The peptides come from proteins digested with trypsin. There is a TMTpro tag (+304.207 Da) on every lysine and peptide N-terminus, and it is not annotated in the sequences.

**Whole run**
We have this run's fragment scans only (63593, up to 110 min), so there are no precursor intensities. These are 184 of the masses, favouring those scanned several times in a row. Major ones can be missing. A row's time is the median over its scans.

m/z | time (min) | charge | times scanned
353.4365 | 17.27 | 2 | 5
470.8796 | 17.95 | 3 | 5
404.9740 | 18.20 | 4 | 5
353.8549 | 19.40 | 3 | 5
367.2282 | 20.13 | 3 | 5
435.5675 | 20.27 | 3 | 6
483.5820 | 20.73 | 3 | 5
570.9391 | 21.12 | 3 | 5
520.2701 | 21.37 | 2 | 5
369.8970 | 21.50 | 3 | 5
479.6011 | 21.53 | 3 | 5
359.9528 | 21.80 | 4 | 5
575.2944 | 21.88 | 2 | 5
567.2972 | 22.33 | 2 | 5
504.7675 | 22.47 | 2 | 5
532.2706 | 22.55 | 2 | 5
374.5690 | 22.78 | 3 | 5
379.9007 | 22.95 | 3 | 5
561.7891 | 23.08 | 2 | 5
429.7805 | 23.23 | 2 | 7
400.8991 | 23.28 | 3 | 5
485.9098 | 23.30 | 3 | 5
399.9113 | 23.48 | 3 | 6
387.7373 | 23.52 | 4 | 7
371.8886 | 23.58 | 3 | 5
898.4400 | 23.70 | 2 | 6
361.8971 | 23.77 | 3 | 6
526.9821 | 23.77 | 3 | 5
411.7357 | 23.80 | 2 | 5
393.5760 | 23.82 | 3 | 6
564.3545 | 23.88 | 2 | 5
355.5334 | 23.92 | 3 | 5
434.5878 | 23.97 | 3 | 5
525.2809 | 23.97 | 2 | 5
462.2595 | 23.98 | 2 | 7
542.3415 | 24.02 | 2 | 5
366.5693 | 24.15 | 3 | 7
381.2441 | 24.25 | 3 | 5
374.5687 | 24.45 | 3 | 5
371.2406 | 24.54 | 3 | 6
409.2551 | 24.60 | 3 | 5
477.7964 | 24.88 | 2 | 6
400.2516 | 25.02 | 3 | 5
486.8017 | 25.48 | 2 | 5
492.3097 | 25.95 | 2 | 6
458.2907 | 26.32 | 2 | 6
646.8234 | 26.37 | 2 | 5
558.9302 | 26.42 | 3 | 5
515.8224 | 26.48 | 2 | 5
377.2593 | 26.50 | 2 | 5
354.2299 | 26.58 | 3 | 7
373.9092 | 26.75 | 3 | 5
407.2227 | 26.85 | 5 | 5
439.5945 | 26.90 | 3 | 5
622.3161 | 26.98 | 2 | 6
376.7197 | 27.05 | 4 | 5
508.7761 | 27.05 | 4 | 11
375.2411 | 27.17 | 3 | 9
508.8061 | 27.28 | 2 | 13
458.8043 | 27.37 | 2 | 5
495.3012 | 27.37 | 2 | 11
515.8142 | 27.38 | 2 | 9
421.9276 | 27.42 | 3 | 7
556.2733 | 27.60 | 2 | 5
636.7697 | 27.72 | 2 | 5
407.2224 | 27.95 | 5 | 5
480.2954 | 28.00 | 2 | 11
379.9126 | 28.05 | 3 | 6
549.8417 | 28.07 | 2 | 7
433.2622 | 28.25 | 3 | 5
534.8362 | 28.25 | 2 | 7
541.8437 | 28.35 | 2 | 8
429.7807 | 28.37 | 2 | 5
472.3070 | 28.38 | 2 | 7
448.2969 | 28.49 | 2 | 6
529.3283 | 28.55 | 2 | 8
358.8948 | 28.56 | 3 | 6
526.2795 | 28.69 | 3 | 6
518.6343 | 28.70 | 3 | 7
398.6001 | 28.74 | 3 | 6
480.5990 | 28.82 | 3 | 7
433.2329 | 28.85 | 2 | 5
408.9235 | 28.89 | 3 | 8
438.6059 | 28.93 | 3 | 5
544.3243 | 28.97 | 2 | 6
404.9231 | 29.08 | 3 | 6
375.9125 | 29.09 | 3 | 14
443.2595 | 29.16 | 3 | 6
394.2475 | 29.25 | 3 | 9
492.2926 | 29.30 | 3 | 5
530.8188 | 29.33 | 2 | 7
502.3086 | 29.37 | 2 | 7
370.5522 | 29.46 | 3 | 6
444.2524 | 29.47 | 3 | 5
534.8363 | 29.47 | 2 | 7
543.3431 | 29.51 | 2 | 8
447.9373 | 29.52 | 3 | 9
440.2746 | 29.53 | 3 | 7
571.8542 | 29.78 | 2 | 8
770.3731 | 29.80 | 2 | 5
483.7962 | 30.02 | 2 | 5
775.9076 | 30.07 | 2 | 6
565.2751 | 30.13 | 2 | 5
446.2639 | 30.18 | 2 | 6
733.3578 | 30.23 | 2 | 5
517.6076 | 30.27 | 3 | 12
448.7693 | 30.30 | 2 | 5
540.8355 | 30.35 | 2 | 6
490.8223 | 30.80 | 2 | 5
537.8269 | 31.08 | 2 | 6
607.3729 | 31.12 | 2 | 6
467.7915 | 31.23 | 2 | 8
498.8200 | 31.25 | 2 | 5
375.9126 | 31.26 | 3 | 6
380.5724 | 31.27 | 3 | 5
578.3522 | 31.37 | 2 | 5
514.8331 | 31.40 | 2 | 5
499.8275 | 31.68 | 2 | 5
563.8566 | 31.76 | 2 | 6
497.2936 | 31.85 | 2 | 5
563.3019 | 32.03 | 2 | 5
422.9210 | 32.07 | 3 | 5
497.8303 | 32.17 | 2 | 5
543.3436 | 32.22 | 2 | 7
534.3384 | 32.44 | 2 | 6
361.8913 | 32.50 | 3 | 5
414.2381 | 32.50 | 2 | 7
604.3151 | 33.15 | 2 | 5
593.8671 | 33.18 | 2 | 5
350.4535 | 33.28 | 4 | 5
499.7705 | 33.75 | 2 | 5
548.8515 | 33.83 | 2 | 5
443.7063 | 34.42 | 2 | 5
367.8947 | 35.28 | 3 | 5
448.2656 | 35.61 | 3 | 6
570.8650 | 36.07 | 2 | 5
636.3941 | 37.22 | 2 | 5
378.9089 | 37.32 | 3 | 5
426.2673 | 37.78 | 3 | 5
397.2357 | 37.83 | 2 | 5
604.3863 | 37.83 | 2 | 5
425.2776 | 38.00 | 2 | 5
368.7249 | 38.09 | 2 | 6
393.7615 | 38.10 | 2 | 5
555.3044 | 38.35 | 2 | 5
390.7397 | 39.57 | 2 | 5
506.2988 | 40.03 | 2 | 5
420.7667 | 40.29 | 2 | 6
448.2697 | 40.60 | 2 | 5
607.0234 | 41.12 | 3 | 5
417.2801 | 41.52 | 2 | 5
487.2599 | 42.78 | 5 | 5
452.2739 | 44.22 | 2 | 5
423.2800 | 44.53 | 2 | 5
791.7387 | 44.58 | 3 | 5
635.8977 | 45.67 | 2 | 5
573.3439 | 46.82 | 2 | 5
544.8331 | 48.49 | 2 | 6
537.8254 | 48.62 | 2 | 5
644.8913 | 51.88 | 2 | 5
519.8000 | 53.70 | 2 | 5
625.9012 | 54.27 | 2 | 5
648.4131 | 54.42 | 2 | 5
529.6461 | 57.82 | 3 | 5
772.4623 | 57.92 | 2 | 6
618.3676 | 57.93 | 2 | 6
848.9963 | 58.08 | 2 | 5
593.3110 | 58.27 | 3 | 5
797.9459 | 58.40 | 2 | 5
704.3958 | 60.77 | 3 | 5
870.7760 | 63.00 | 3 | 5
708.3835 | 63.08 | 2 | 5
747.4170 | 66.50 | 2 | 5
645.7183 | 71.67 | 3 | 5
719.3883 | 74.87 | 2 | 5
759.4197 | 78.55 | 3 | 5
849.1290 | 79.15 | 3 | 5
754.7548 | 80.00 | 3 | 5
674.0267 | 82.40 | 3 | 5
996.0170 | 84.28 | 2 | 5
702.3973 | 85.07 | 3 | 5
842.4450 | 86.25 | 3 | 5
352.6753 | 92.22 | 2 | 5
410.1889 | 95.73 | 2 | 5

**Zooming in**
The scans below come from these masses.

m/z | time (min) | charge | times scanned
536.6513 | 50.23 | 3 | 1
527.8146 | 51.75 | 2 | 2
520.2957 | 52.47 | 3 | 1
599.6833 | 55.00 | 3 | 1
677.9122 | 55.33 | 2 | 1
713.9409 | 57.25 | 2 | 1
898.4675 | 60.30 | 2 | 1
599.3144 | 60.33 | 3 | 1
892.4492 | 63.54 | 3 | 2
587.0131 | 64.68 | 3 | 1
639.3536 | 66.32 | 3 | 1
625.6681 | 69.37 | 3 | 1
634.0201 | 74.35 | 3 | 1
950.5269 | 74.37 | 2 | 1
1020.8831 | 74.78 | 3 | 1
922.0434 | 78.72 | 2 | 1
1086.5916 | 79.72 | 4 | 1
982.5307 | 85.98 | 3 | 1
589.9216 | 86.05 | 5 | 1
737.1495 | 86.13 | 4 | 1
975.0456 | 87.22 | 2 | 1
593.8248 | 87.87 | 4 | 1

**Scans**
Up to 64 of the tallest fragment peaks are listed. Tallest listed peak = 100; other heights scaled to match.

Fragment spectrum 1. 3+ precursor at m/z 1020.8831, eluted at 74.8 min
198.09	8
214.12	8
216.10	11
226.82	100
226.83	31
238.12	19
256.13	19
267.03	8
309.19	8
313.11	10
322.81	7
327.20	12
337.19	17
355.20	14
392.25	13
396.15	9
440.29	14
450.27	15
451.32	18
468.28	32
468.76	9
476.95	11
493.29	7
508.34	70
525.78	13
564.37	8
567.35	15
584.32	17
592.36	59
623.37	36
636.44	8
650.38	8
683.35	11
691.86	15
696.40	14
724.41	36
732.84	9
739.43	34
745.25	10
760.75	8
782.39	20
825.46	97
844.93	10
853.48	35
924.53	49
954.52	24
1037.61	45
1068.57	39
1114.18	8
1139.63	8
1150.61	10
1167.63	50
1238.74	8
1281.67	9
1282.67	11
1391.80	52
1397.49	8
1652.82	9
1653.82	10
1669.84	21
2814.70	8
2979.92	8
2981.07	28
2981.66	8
Annotation: {"451.32": "y1", "508.34": "y2", "623.37": "y3", "724.41": "y4", "825.46": "y5", "924.53": "y6", "1037.61": "y7", "1391.80": "y11", "696.40": "y11++", "392.25": "b1", "493.29": "b2", "592.36": "b3", "739.43": "b4", "853.48": "b5", "954.52": "b6", "1068.57": "b7", "1167.63": "b8", "1281.67": "b9", "1669.84": "b13", "1150.61": "b8-NH3", "564.37": "a3", "1139.63": "a8", "198.09": "int. NT-H2O", "214.12": "int. NV", "216.10": "int. NT", "238.12": "int. PGT-H2O", "256.13": "int. PGT", "355.20": "int. PGTV", "468.28": "int. PGTVL", "567.35": "int. PGTVLV", "1282.67": "b9 13C"}
Proposed sequence: STVFNTNVNTDTAPGTVLVTTDGK
Confidence in the match: 99%

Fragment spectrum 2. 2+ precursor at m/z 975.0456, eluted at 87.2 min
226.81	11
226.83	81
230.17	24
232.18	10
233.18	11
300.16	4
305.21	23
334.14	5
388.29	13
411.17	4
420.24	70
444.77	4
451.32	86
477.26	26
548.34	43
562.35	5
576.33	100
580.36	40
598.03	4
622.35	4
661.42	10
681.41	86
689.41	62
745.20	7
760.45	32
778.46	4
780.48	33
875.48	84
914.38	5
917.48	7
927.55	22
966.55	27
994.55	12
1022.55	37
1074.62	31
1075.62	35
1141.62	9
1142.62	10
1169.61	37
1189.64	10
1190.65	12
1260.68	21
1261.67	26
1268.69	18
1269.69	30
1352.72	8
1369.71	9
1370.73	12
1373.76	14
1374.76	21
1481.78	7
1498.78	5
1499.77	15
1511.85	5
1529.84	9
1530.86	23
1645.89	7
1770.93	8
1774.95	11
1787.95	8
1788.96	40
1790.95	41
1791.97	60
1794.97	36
Annotation: {"451.32": "y1", "580.36": "y2", "681.41": "y3", "780.48": "y4", "927.55": "y5", "1074.62": "y6", "1189.64": "y7", "1260.68": "y8", "1373.76": "y9", "1529.84": "y11", "420.24": "b1", "477.26": "b2", "576.33": "b3", "689.41": "b4", "760.45": "b5", "875.48": "b6", "1022.55": "b7", "1169.61": "b8", "1268.69": "b9", "1498.78": "b11", "562.35": "y2-H2O", "1511.85": "y11-H2O", "548.34": "a3", "661.42": "a4", "994.55": "a7", "1141.62": "a8", "300.16": "int. IAD", "334.14": "int. ADF", "305.21": "whole tag", "1075.62": "y6 13C", "1142.62": "a8 13C", "1190.65": "y7 13C", "1261.67": "y8 13C", "1374.76": "y9 13C"}
Proposed sequence: DGVIADFFVTEK
Confidence in the match: 99%

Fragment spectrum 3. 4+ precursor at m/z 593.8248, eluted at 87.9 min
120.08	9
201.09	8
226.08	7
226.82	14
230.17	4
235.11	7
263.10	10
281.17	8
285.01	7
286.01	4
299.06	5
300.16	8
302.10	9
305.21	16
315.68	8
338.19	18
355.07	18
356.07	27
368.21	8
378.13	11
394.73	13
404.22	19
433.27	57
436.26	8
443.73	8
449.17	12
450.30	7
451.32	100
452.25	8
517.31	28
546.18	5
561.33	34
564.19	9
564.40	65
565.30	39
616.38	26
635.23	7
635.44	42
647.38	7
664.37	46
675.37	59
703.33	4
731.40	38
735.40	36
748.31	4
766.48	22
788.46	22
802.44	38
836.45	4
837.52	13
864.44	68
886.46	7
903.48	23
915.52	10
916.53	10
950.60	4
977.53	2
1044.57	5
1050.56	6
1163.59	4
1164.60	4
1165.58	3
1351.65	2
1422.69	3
Annotation: {"451.32": "y1", "564.40": "y2", "635.44": "y3", "766.48": "y4", "837.52": "y5", "950.60": "y6", "735.40": "y11++", "433.27": "b1", "561.33": "b2", "675.37": "b3", "788.46": "b4", "903.48": "b5", "1050.56": "b6", "1165.58": "b7", "1351.65": "b9", "1422.69": "b10", "886.46": "b5-NH3", "647.38": "a3", "235.11": "int. DF-CO", "263.10": "int. DF", "300.16": "int. DAL", "302.10": "int. DAD", "378.13": "int. DFD", "449.17": "int. DFDA", "120.08": "immonium F", "305.21": "whole tag"}
Proposed sequence: QQNIDFDADALAMALK
Confidence in the match: 99%

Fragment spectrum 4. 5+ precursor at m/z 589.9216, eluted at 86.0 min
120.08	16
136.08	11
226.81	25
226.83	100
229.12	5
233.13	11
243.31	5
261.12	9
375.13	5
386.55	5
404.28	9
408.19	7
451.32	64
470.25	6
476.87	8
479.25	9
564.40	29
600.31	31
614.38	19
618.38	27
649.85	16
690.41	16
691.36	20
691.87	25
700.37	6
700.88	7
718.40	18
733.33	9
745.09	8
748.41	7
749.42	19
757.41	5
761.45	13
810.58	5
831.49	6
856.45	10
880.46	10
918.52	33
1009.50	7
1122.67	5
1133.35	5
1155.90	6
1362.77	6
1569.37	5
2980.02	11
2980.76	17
Annotation: {"451.32": "y1", "614.38": "y2", "761.45": "y3", "856.45": "b5", "479.25": "b6++", "600.31": "b8++", "649.85": "b9++", "700.37": "b10++", "470.25": "b6-H2O++", "691.36": "b10-H2O++", "408.19": "int. PYF", "120.08": "immonium F", "136.08": "immonium Y", "691.87": "b10-H2O++ 13C", "700.88": "b10++ 13C"}
Proposed sequence: AIDDHTLEVTLSEPVPYFYK
Confidence in the match: 90%

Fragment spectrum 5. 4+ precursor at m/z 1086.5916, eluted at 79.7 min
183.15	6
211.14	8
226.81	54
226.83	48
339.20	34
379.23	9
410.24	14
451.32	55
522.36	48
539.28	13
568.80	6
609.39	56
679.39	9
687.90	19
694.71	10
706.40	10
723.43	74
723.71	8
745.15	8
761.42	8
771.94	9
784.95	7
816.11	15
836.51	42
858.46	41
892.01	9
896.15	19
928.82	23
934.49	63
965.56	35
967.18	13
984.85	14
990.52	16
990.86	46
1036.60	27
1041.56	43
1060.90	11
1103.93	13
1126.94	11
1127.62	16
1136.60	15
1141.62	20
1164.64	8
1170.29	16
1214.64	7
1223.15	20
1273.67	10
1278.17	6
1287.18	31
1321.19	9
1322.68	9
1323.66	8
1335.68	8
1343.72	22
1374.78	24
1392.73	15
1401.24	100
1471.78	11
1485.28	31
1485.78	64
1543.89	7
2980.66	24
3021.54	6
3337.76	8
Annotation: {"451.32": "y1", "522.36": "y2", "609.39": "y3", "723.43": "y4", "836.51": "y5", "965.56": "y6", "1036.60": "y7", "1374.78": "y10", "687.90": "y10++", "771.94": "y12++", "1170.29": "y27+++", "1136.60": "b7", "568.80": "b7++", "784.95": "b8++", "1041.56": "b13++", "694.71": "b13+++", "723.71": "b14+++", "1141.62": "b15++", "761.42": "b15+++", "1223.15": "b16++", "1287.18": "b17++", "858.46": "b17+++", "1343.72": "b18++", "896.15": "b18+++", "1401.24": "b19++", "934.49": "b19+++", "1485.28": "b21++", "990.52": "b21+++", "1126.94": "b25+++", "706.40": "y4-NH3", "679.39": "y10-NH3++", "1214.64": "b16-NH3++", "1278.17": "b17-H2O++", "1392.73": "b19-NH3++", "183.15": "int. PL-CO", "211.14": "int. PL", "339.20": "int. PLQ", "379.23": "int. PAPL", "410.24": "int. APLQ", "539.28": "int. PLQAE", "990.86": "b21+++ 13C", "1485.78": "b21++ 13C"}
Proposed sequence: RNFIEGDKVNQGDSLYQIDPAPLQAELNSAK
Confidence in the match: 99%

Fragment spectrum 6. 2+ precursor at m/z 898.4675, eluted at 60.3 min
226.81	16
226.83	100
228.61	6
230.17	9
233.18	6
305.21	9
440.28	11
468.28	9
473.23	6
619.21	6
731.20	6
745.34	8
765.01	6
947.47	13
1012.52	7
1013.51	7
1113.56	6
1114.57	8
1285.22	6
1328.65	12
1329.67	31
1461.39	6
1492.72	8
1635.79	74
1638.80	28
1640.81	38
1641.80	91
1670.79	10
Annotation: {"1012.52": "y8", "1113.56": "y9", "1328.65": "y12", "468.28": "b1", "947.47": "b6", "440.28": "a1", "305.21": "whole tag", "1114.57": "y9 13C"}
Proposed sequence: YGSATYQSQFLAR
Confidence in the match: 90%

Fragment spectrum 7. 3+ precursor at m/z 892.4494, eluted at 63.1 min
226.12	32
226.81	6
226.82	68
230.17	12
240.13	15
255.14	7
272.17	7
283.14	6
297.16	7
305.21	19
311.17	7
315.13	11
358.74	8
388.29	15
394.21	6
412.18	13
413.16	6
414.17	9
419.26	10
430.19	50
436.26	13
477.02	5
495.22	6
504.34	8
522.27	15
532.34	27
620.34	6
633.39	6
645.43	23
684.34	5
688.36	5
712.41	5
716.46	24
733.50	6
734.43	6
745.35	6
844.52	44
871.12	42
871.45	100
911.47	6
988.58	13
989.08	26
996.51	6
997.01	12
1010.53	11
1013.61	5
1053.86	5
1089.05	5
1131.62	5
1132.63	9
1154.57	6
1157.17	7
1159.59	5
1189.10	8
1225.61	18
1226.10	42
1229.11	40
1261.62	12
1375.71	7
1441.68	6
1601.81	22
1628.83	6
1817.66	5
Annotation: {"272.17": "y2", "522.27": "y4", "1375.71": "y8", "688.36": "y8++", "1601.81": "y10", "996.51": "y13++", "436.26": "b1", "684.34": "b3", "911.47": "b5", "255.14": "y2-NH3", "620.34": "b3-CH4SO", "1010.53": "b6-CH4SO", "1154.57": "b7-NH3", "871.12": "precursor-CH4SO+++", "305.21": "whole tag", "871.45": "precursor-CH4SO+++ 13C", "997.01": "y13++ 13C"}
Proposed sequence: MM(ox)TLNYPEEKYEYSPR
Confidence in the match: 85%
Further peaks fit a co-eluting peptide: NLLAQPAAGTTEAKPAPAPQADTPAAAPQGE, charge 4, m/z 891.48; its peaks: y4 430.19, b2 532.34, b3 645.43, b4 716.46, b5 844.52

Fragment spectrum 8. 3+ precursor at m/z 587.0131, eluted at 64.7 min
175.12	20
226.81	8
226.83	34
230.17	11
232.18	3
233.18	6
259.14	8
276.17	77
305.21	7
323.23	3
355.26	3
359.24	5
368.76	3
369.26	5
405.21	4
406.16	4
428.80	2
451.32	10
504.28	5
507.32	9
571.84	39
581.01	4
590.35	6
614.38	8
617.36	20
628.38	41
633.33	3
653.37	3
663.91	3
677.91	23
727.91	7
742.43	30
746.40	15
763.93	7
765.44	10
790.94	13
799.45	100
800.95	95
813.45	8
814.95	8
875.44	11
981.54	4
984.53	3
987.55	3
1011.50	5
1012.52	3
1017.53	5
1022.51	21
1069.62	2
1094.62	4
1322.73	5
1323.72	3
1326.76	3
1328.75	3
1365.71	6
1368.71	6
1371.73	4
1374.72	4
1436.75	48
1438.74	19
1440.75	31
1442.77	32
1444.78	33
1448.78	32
Annotation: {"175.12": "y1", "276.17": "y2", "405.21": "y3", "504.28": "y4", "617.36": "y5", "746.40": "y6", "875.44": "y7", "1022.51": "y8", "369.26": "b1++", "507.32": "b3++", "571.84": "b4++", "628.38": "b5++", "677.91": "b6++", "742.43": "b7++", "259.14": "y2-NH3", "581.01": "precursor-H2O+++", "406.16": "int. FEE", "305.21": "whole tag"}
Proposed sequence: KFEELVQ(deam)TR
Confidence in the match: 99%

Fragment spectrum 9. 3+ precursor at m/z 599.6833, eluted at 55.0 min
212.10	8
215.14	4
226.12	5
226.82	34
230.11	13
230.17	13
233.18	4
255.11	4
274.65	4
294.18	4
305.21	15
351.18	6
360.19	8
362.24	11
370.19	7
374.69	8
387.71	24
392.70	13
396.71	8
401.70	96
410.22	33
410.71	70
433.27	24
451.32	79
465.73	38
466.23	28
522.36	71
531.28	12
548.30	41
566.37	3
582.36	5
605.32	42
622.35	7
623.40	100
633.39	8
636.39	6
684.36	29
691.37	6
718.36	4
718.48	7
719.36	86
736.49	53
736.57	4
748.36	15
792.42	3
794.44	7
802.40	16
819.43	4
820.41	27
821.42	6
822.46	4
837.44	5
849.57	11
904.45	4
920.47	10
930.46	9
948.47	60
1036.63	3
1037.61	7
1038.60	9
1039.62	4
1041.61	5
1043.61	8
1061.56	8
Annotation: {"451.32": "y1", "522.36": "y2", "623.40": "y3", "736.49": "y4", "849.57": "y5", "362.24": "b1", "433.27": "b2", "548.30": "b3", "605.32": "b4", "719.36": "b5", "820.41": "b6", "948.47": "b7", "1061.56": "b8", "718.48": "y4-H2O", "802.40": "b6-H2O", "930.46": "b7-H2O", "691.37": "a5", "792.42": "a6", "920.47": "a7", "212.10": "int. TQ-H2O", "215.14": "int. LT", "230.11": "int. TQ", "305.21": "whole tag"}
Proposed sequence: GADGNTQILTAK
Confidence in the match: 99%

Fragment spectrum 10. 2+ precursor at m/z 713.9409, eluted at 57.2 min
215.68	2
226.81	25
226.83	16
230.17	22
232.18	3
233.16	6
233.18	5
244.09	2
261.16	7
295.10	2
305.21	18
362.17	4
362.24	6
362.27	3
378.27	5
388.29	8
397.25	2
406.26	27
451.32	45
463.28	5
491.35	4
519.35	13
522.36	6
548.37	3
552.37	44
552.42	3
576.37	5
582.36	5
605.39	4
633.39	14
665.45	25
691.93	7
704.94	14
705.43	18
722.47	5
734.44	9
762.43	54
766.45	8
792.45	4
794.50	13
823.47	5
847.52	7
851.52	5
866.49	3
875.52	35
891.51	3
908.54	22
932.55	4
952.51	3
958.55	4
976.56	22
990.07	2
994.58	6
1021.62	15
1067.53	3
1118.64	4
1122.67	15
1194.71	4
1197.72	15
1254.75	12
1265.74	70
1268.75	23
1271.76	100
Annotation: {"451.32": "y1", "552.37": "y2", "665.45": "y3", "794.50": "y4", "908.54": "y5", "1021.62": "y6", "406.26": "b1", "519.35": "b2", "633.39": "b3", "762.43": "b4", "875.52": "b5", "976.56": "b6", "891.51": "y5-NH3", "958.55": "b6-H2O", "378.27": "a1", "491.35": "a2", "605.39": "a3", "734.44": "a4", "847.52": "a5", "704.94": "precursor-H2O++", "705.43": "precursor-NH3++", "244.09": "int. NE", "305.21": "whole tag"}
Proposed sequence: TLNEITK
Confidence in the match: 99%

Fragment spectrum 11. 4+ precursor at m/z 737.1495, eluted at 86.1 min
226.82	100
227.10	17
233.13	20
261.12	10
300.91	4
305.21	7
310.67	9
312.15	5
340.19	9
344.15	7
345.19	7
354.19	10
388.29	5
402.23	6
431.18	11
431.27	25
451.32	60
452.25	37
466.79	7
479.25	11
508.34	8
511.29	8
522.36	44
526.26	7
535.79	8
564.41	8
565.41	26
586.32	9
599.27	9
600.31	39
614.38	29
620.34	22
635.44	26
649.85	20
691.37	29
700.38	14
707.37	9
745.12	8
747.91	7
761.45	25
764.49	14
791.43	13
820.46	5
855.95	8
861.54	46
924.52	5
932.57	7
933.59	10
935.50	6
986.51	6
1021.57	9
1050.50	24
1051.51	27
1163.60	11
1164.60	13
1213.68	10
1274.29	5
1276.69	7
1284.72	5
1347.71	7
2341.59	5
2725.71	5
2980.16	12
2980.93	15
Same neutral mass as scan 4, at another charge and at about the same time. Shared peaks include that scan's b6++, b8++, b9++, b10++, y1, y2 and y3.
Annotation: {"451.32": "y1", "614.38": "y2", "761.45": "y3", "924.52": "y4", "1021.57": "y5", "511.29": "y5++", "479.25": "b6++", "535.79": "b7++", "600.31": "b8++", "649.85": "b9++", "700.38": "b10++", "691.37": "b10-H2O++", "747.91": "b11-H2O++", "791.43": "b12-H2O++", "855.95": "b13-H2O++", "344.15": "int. IDD", "305.21": "whole tag"}
Proposed sequence: AIDDHTLEVTLSEPVPYFYK
Confidence in the match: 99%
Further peaks fit a co-eluting peptide: M(ox)PASLDDLLAPELAK, charge 3, m/z 736.75; its peaks: y2 522.36, b3 620.34, y3 635.44, b4 707.37, y4 764.49, y5 861.54, y6 932.57, b7 1050.50, b10 1347.71

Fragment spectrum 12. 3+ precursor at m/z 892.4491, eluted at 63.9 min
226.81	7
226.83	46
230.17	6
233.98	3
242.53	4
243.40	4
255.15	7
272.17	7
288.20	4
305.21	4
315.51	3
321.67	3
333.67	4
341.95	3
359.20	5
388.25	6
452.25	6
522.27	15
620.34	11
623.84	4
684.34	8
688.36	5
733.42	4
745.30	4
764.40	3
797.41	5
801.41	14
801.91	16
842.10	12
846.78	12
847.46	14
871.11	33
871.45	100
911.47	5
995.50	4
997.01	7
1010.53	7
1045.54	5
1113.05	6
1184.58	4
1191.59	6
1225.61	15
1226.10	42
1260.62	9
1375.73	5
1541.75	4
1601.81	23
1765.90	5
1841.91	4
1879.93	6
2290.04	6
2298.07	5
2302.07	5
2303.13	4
Same precursor as scan 7. A modification may sit on another residue here, which would move the fragments between the two sites. Shared peaks include scan 7's b3, b5, y2, y4, y8, y8++ and y10.
Annotation: {"272.17": "y2", "359.20": "y3", "522.27": "y4", "623.84": "y7++", "1375.73": "y8", "688.36": "y8++", "1601.81": "y10", "801.41": "y10++", "452.25": "b1", "684.34": "b3", "797.41": "b4", "911.47": "b5", "255.15": "y2-NH3", "620.34": "b3-CH4SO", "733.42": "b4-CH4SO", "847.46": "b5-CH4SO", "1010.53": "b6-CH4SO", "871.11": "precursor-CH4SO+++", "305.21": "whole tag", "801.91": "y10++ 13C"}
Proposed sequence: M(ox)MTLNYPEEKYEYSPR
Confidence in the match: 95%

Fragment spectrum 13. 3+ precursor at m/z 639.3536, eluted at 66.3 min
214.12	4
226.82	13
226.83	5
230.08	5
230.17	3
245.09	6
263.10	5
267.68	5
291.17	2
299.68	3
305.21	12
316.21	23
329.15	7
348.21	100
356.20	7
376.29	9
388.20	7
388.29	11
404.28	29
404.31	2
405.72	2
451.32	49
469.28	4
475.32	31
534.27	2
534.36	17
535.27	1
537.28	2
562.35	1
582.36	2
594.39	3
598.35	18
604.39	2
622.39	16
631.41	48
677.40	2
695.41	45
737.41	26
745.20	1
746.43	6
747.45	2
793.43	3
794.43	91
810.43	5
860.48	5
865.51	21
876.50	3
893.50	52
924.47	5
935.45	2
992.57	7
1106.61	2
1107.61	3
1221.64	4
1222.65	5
Annotation: {"451.32": "y1", "598.35": "y2", "299.68": "y2++", "695.41": "y3", "348.21": "y3++", "810.43": "y4", "405.72": "y4++", "924.47": "y5", "404.28": "b1", "475.32": "b2", "622.39": "b3", "737.41": "b4", "794.43": "b5", "893.50": "b6", "992.57": "b7", "1106.61": "b8", "1221.64": "b9", "534.36": "y2-CH4SO", "267.68": "y2-CH4SO++", "291.17": "y2-NH3++", "631.41": "y3-CH4SO", "677.40": "y3-H2O", "316.21": "y3-CH4SO++", "746.43": "y4-CH4SO", "860.48": "y5-CH4SO", "376.29": "a1", "594.39": "a3", "865.51": "a6", "214.12": "int. VN", "230.08": "int. ND", "245.09": "int. PM(ox)", "263.10": "int. FD", "329.15": "int. VND", "305.21": "whole tag", "1222.65": "b9 13C"}
Proposed sequence: VAFDGVVNDPM(ox)K
Confidence in the match: 99%

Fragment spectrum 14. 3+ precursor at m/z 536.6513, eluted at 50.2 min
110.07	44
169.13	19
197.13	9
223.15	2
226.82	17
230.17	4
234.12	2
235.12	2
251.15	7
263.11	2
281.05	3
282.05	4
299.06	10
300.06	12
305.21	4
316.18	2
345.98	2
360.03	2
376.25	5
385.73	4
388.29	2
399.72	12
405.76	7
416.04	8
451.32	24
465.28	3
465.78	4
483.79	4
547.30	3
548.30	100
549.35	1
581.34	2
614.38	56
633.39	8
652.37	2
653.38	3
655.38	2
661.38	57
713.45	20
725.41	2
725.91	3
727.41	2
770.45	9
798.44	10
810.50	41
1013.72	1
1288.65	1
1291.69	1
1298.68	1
Annotation: {"451.32": "y1", "614.38": "y2", "713.45": "y3", "810.50": "y4", "405.76": "y4++", "376.25": "b1", "548.30": "b3", "661.38": "b4", "798.44": "b5", "399.72": "b5++", "633.39": "a4", "770.45": "a5", "169.13": "int. PV-CO", "197.13": "int. PV", "223.15": "int. IH-CO", "235.12": "int. HP", "251.15": "int. IH", "110.07": "immonium H", "305.21": "whole tag"}
Proposed sequence: AGDIHPVYK
Confidence in the match: 99%

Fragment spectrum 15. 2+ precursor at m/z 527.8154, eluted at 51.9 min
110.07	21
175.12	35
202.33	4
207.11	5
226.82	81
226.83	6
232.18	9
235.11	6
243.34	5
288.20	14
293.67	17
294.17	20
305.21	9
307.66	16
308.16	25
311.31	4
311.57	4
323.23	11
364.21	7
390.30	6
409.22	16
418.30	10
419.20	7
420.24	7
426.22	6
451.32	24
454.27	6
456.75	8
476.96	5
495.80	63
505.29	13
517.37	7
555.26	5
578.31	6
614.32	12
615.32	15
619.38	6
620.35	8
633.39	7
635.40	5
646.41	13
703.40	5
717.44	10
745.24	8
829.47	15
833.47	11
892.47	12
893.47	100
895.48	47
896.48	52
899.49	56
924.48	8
Annotation: nothing assigned
Proposed sequence: no confident match

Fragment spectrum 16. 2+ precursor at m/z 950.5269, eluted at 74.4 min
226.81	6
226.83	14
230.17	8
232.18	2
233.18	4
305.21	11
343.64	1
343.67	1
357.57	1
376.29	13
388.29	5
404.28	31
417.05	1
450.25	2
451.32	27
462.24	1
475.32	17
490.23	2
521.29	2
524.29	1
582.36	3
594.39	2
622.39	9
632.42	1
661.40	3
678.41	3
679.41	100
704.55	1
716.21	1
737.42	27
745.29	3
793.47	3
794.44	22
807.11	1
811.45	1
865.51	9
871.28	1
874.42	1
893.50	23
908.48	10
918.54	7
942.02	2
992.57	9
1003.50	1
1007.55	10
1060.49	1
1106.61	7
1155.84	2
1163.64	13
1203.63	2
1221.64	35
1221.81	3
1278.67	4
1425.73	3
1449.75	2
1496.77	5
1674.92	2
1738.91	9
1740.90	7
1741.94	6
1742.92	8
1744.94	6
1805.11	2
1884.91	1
Relative to scan 13, this peptide measures about 16.00 Da lighter. Shared peaks include that scan's b3, b4, b5, b6, b7, b8, b9 and y1. Moved by the same mass: scan 13's y2 to 582.36, y3 to 679.41, y5 to 908.48.
Annotation: {"451.32": "y1", "582.36": "y2", "679.41": "y3", "908.48": "y5", "1007.55": "y6", "1163.64": "y8", "1278.67": "y9", "1425.73": "y10", "1496.77": "y11", "404.28": "b1", "475.32": "b2", "622.39": "b3", "737.42": "b4", "794.44": "b5", "893.50": "b6", "992.57": "b7", "1106.61": "b8", "1221.64": "b9", "1449.75": "b11", "661.40": "y3-H2O", "1203.63": "b9-H2O", "376.29": "a1", "594.39": "a3", "865.51": "a6", "942.02": "precursor-NH3++", "305.21": "whole tag"}
Proposed sequence: VAFDGVVNDPMK
Confidence in the match: 99%

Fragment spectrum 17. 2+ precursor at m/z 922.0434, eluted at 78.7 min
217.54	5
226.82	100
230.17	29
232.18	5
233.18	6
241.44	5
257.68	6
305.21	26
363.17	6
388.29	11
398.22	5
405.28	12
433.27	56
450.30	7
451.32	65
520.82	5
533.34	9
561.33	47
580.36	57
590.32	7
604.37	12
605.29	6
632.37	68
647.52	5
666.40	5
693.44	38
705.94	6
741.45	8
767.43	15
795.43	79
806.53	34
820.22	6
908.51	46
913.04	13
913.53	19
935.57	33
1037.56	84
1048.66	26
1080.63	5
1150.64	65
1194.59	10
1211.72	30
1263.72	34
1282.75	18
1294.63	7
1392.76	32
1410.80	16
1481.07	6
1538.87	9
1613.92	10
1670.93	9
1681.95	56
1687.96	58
Annotation: {"451.32": "y1", "580.36": "y2", "693.44": "y3", "806.53": "y4", "935.57": "y5", "1048.66": "y6", "1211.72": "y7", "1282.75": "y8", "1410.80": "y9", "433.27": "b1", "561.33": "b2", "632.37": "b3", "795.43": "b4", "908.51": "b5", "1037.56": "b6", "1150.64": "b7", "1263.72": "b8", "1392.76": "b9", "405.28": "a1", "533.34": "a2", "604.37": "a3", "767.43": "a4", "913.04": "precursor-H2O++", "913.53": "precursor-NH3++", "363.17": "int. QAY", "305.21": "whole tag"}
Proposed sequence: QQAYLELIEK
Confidence in the match: 99%

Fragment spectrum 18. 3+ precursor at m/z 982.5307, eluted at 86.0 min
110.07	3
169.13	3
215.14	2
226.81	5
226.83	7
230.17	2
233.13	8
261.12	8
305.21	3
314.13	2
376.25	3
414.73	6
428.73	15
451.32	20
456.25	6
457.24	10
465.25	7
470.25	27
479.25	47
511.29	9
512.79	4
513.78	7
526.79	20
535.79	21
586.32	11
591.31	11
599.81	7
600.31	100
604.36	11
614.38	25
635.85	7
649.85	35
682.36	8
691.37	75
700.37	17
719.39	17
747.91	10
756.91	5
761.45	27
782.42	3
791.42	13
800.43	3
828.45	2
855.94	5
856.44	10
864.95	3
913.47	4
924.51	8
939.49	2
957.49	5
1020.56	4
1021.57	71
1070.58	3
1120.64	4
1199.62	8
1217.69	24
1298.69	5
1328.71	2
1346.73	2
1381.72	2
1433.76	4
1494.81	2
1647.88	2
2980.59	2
Same neutral mass as scan 4, in a different charge state and at about the same time. Recurring here: scan 4's b5, b6++, b8++, b9++, b10++, y1, y2 and y3.
Annotation: {"451.32": "y1", "614.38": "y2", "761.45": "y3", "924.51": "y4", "1021.57": "y5", "511.29": "y5++", "1120.64": "y6", "1217.69": "y7", "1346.73": "y8", "1433.76": "y9", "1647.88": "y11", "376.25": "b1", "604.36": "b3", "719.39": "b4", "856.44": "b5", "428.73": "b5++", "957.49": "b6", "479.25": "b6++", "1070.58": "b7", "535.79": "b7++", "1199.62": "b8", "600.31": "b8++", "1298.69": "b9", "649.85": "b9++", "700.37": "b10++", "756.91": "b11++", "800.43": "b12++", "864.95": "b13++", "913.47": "b14++", "1328.71": "y8-H2O", "939.49": "b6-H2O", "470.25": "b6-H2O++", "526.79": "b7-H2O++", "591.31": "b8-H2O++", "1381.72": "b10-H2O", "691.37": "b10-H2O++", "1494.81": "b11-H2O", "747.91": "b11-H2O++", "791.42": "b12-H2O++", "855.94": "b13-H2O++", "828.45": "a5", "215.14": "int. TL", "233.13": "int. PY-CO", "261.12": "int. PY", "314.13": "int. SEP", "110.07": "immonium H", "305.21": "whole tag"}
Proposed sequence: AIDDHTLEVTLSEPVPYFYK
Confidence in the match: 99%

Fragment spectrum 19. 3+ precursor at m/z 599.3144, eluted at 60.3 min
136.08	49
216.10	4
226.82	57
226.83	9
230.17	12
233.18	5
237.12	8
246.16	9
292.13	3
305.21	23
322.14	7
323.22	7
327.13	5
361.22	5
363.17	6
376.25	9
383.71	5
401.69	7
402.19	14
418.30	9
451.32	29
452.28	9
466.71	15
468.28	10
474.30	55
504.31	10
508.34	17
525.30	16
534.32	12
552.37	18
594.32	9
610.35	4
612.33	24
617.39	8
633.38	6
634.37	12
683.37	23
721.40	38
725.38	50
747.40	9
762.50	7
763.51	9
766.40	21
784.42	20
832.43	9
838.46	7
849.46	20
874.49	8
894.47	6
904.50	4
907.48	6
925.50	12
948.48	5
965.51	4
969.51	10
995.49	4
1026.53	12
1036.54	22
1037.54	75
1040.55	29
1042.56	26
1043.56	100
Annotation: {"246.16": "y2", "634.37": "y5", "721.40": "y6", "849.46": "y7", "468.28": "b1", "525.30": "b2", "612.33": "b3", "683.37": "b4", "784.42": "b5", "832.43": "y7-NH3", "995.49": "y8-NH3", "594.32": "b3-H2O", "766.40": "b5-H2O", "216.10": "int. GSA", "363.17": "int. SQF", "136.08": "immonium Y", "305.21": "whole tag"}
Proposed sequence: YGSATYQSQFLAR
Confidence in the match: 99%

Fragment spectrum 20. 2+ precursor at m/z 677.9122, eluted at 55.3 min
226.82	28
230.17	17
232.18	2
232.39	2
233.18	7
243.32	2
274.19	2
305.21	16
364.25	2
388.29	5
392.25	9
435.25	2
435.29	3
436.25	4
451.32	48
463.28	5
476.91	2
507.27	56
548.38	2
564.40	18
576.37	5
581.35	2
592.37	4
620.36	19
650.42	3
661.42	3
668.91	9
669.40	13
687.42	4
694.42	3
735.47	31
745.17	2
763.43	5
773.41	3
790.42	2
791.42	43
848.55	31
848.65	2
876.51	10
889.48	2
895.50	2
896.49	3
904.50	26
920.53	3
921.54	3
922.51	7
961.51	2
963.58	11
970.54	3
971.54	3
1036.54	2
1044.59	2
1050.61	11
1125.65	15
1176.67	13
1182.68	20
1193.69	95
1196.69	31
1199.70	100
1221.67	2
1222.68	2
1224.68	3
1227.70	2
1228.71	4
Annotation: {"451.32": "y1", "564.40": "y2", "735.47": "y4", "848.55": "y5", "963.58": "y6", "392.25": "b1", "507.27": "b2", "620.36": "b3", "791.42": "b5", "904.50": "b6", "661.42": "y3-NH3", "773.41": "b5-H2O", "364.25": "a1", "592.37": "a3", "763.43": "a5", "876.51": "a6", "668.91": "precursor-H2O++", "669.40": "precursor-NH3++", "305.21": "whole tag"}
Proposed sequence: SDLGNLK
Confidence in the match: 95%

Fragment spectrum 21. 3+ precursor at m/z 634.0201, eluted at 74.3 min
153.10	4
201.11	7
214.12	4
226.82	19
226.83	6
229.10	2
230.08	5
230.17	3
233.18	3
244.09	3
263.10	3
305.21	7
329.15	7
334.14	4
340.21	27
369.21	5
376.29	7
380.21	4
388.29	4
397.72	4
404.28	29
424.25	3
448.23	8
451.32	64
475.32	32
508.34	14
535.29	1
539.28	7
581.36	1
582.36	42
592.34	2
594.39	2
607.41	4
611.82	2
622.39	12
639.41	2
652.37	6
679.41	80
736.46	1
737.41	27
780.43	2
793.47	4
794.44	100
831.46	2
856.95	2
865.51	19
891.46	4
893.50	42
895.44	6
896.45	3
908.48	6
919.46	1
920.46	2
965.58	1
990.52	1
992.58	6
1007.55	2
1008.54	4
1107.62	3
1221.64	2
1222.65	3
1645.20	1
The same neutral mass as scan 16, at another charge and at about the same time. Shared peaks include that scan's b6, b7, b9, y1, y2, y3, y5 and y6.
Annotation: {"451.32": "y1", "582.36": "y2", "679.41": "y3", "340.21": "y3++", "397.72": "y4++", "908.48": "y5", "1007.55": "y6", "404.28": "b1", "475.32": "b2", "622.39": "b3", "737.41": "b4", "794.44": "b5", "893.50": "b6", "992.58": "b7", "1221.64": "b9", "891.46": "y5-NH3", "990.52": "y6-NH3", "376.29": "a1", "594.39": "a3", "865.51": "a6", "201.11": "int. PM-CO", "214.12": "int. VN", "229.10": "int. PM", "230.08": "int. ND", "263.10": "int. FD", "329.15": "int. VND", "334.14": "int. AFD", "305.21": "whole tag", "1222.65": "b9 13C"}
Proposed sequence: VAFDGVVNDPMK
Confidence in the match: 99%
Further peaks fit a co-eluting peptide: SM(ox)IQDLVGEVGK, charge 3, m/z 634.03; its peaks: y2 508.34, b2 539.28, y3 607.41, b3 652.37, y4 736.46, b4 780.43, y5 793.47, b6 1008.54

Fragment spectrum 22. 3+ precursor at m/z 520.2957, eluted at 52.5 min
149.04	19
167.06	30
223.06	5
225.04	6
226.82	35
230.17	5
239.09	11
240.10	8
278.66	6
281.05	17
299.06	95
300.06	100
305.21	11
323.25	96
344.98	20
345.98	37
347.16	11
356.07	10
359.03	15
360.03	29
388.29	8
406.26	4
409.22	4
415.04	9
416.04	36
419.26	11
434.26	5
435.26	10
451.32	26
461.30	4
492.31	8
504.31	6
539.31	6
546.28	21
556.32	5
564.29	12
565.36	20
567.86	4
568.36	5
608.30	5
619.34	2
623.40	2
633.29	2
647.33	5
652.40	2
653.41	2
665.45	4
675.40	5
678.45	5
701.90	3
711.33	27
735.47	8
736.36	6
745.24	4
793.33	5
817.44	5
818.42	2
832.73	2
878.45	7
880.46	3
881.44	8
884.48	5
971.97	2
Annotation: {"451.32": "y1", "565.36": "y2", "678.45": "y3", "735.47": "y4", "564.29": "b3", "711.33": "b4", "881.44": "b6", "546.28": "b3-H2O", "647.33": "b4-CH4SO", "817.44": "b6-CH4SO", "305.21": "whole tag"}
Proposed sequence: DGSM(ox)IGLNK
Confidence in the match: 90%

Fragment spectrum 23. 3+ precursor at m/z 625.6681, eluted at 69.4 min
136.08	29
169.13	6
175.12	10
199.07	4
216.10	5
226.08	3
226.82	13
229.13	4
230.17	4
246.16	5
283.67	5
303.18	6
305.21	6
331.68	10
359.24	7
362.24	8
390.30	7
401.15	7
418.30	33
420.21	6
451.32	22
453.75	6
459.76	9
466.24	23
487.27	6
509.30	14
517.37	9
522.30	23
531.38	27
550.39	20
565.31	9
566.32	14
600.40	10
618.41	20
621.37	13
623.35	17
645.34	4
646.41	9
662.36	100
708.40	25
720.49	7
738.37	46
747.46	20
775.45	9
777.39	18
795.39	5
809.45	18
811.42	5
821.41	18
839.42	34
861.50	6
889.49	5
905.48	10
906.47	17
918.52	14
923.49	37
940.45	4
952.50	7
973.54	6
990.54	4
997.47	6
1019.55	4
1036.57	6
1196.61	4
Annotation: {"175.12": "y1", "246.16": "y2", "359.24": "y3", "522.30": "y4", "621.37": "y5", "708.40": "y6", "809.45": "y7", "923.49": "y8", "1036.57": "y9", "362.24": "b1", "509.30": "b2", "566.32": "b3", "623.35": "b4", "738.37": "b5", "839.42": "b6", "952.50": "b7", "229.13": "y2-NH3", "905.48": "y8-H2O", "906.47": "y8-NH3", "1019.55": "y9-NH3", "821.41": "b6-H2O", "811.42": "a6", "216.10": "int. NT", "136.08": "immonium Y", "305.21": "whole tag"}
Proposed sequence: GFGGDTLNTSVYIAR
Confidence in the match: 99%

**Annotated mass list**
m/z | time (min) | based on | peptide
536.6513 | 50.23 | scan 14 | AGDIHPVYK
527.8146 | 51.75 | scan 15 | unknown
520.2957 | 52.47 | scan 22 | DGSM(ox)IGLNK
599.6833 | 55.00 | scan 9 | GADGNTQILTAK
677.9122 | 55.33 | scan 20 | SDLGNLK
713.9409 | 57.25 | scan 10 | TLNEITK
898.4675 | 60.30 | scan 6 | YGSATYQSQFLAR
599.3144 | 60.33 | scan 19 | YGSATYQSQFLAR
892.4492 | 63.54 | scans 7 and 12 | M(ox)MTLNYPEEKYEYSPR
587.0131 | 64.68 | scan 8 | KFEELVQ(deam)TR
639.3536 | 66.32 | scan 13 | VAFDGVVNDPM(ox)K
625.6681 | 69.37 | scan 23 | GFGGDTLNTSVYIAR
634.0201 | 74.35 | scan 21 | VAFDGVVNDPMK
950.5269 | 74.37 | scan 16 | VAFDGVVNDPMK
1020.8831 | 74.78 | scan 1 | STVFNTNVNTDTAPGTVLVTTDGK
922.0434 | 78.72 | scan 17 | QQAYLELIEK
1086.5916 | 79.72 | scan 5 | RNFIEGDKVNQGDSLYQIDPAPLQAELNSAK
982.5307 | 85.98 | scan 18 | AIDDHTLEVTLSEPVPYFYK
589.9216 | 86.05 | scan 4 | AIDDHTLEVTLSEPVPYFYK
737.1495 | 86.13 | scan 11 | AIDDHTLEVTLSEPVPYFYK
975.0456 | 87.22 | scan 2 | DGVIADFFVTEK
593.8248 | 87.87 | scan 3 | QQNIDFDADALAMALK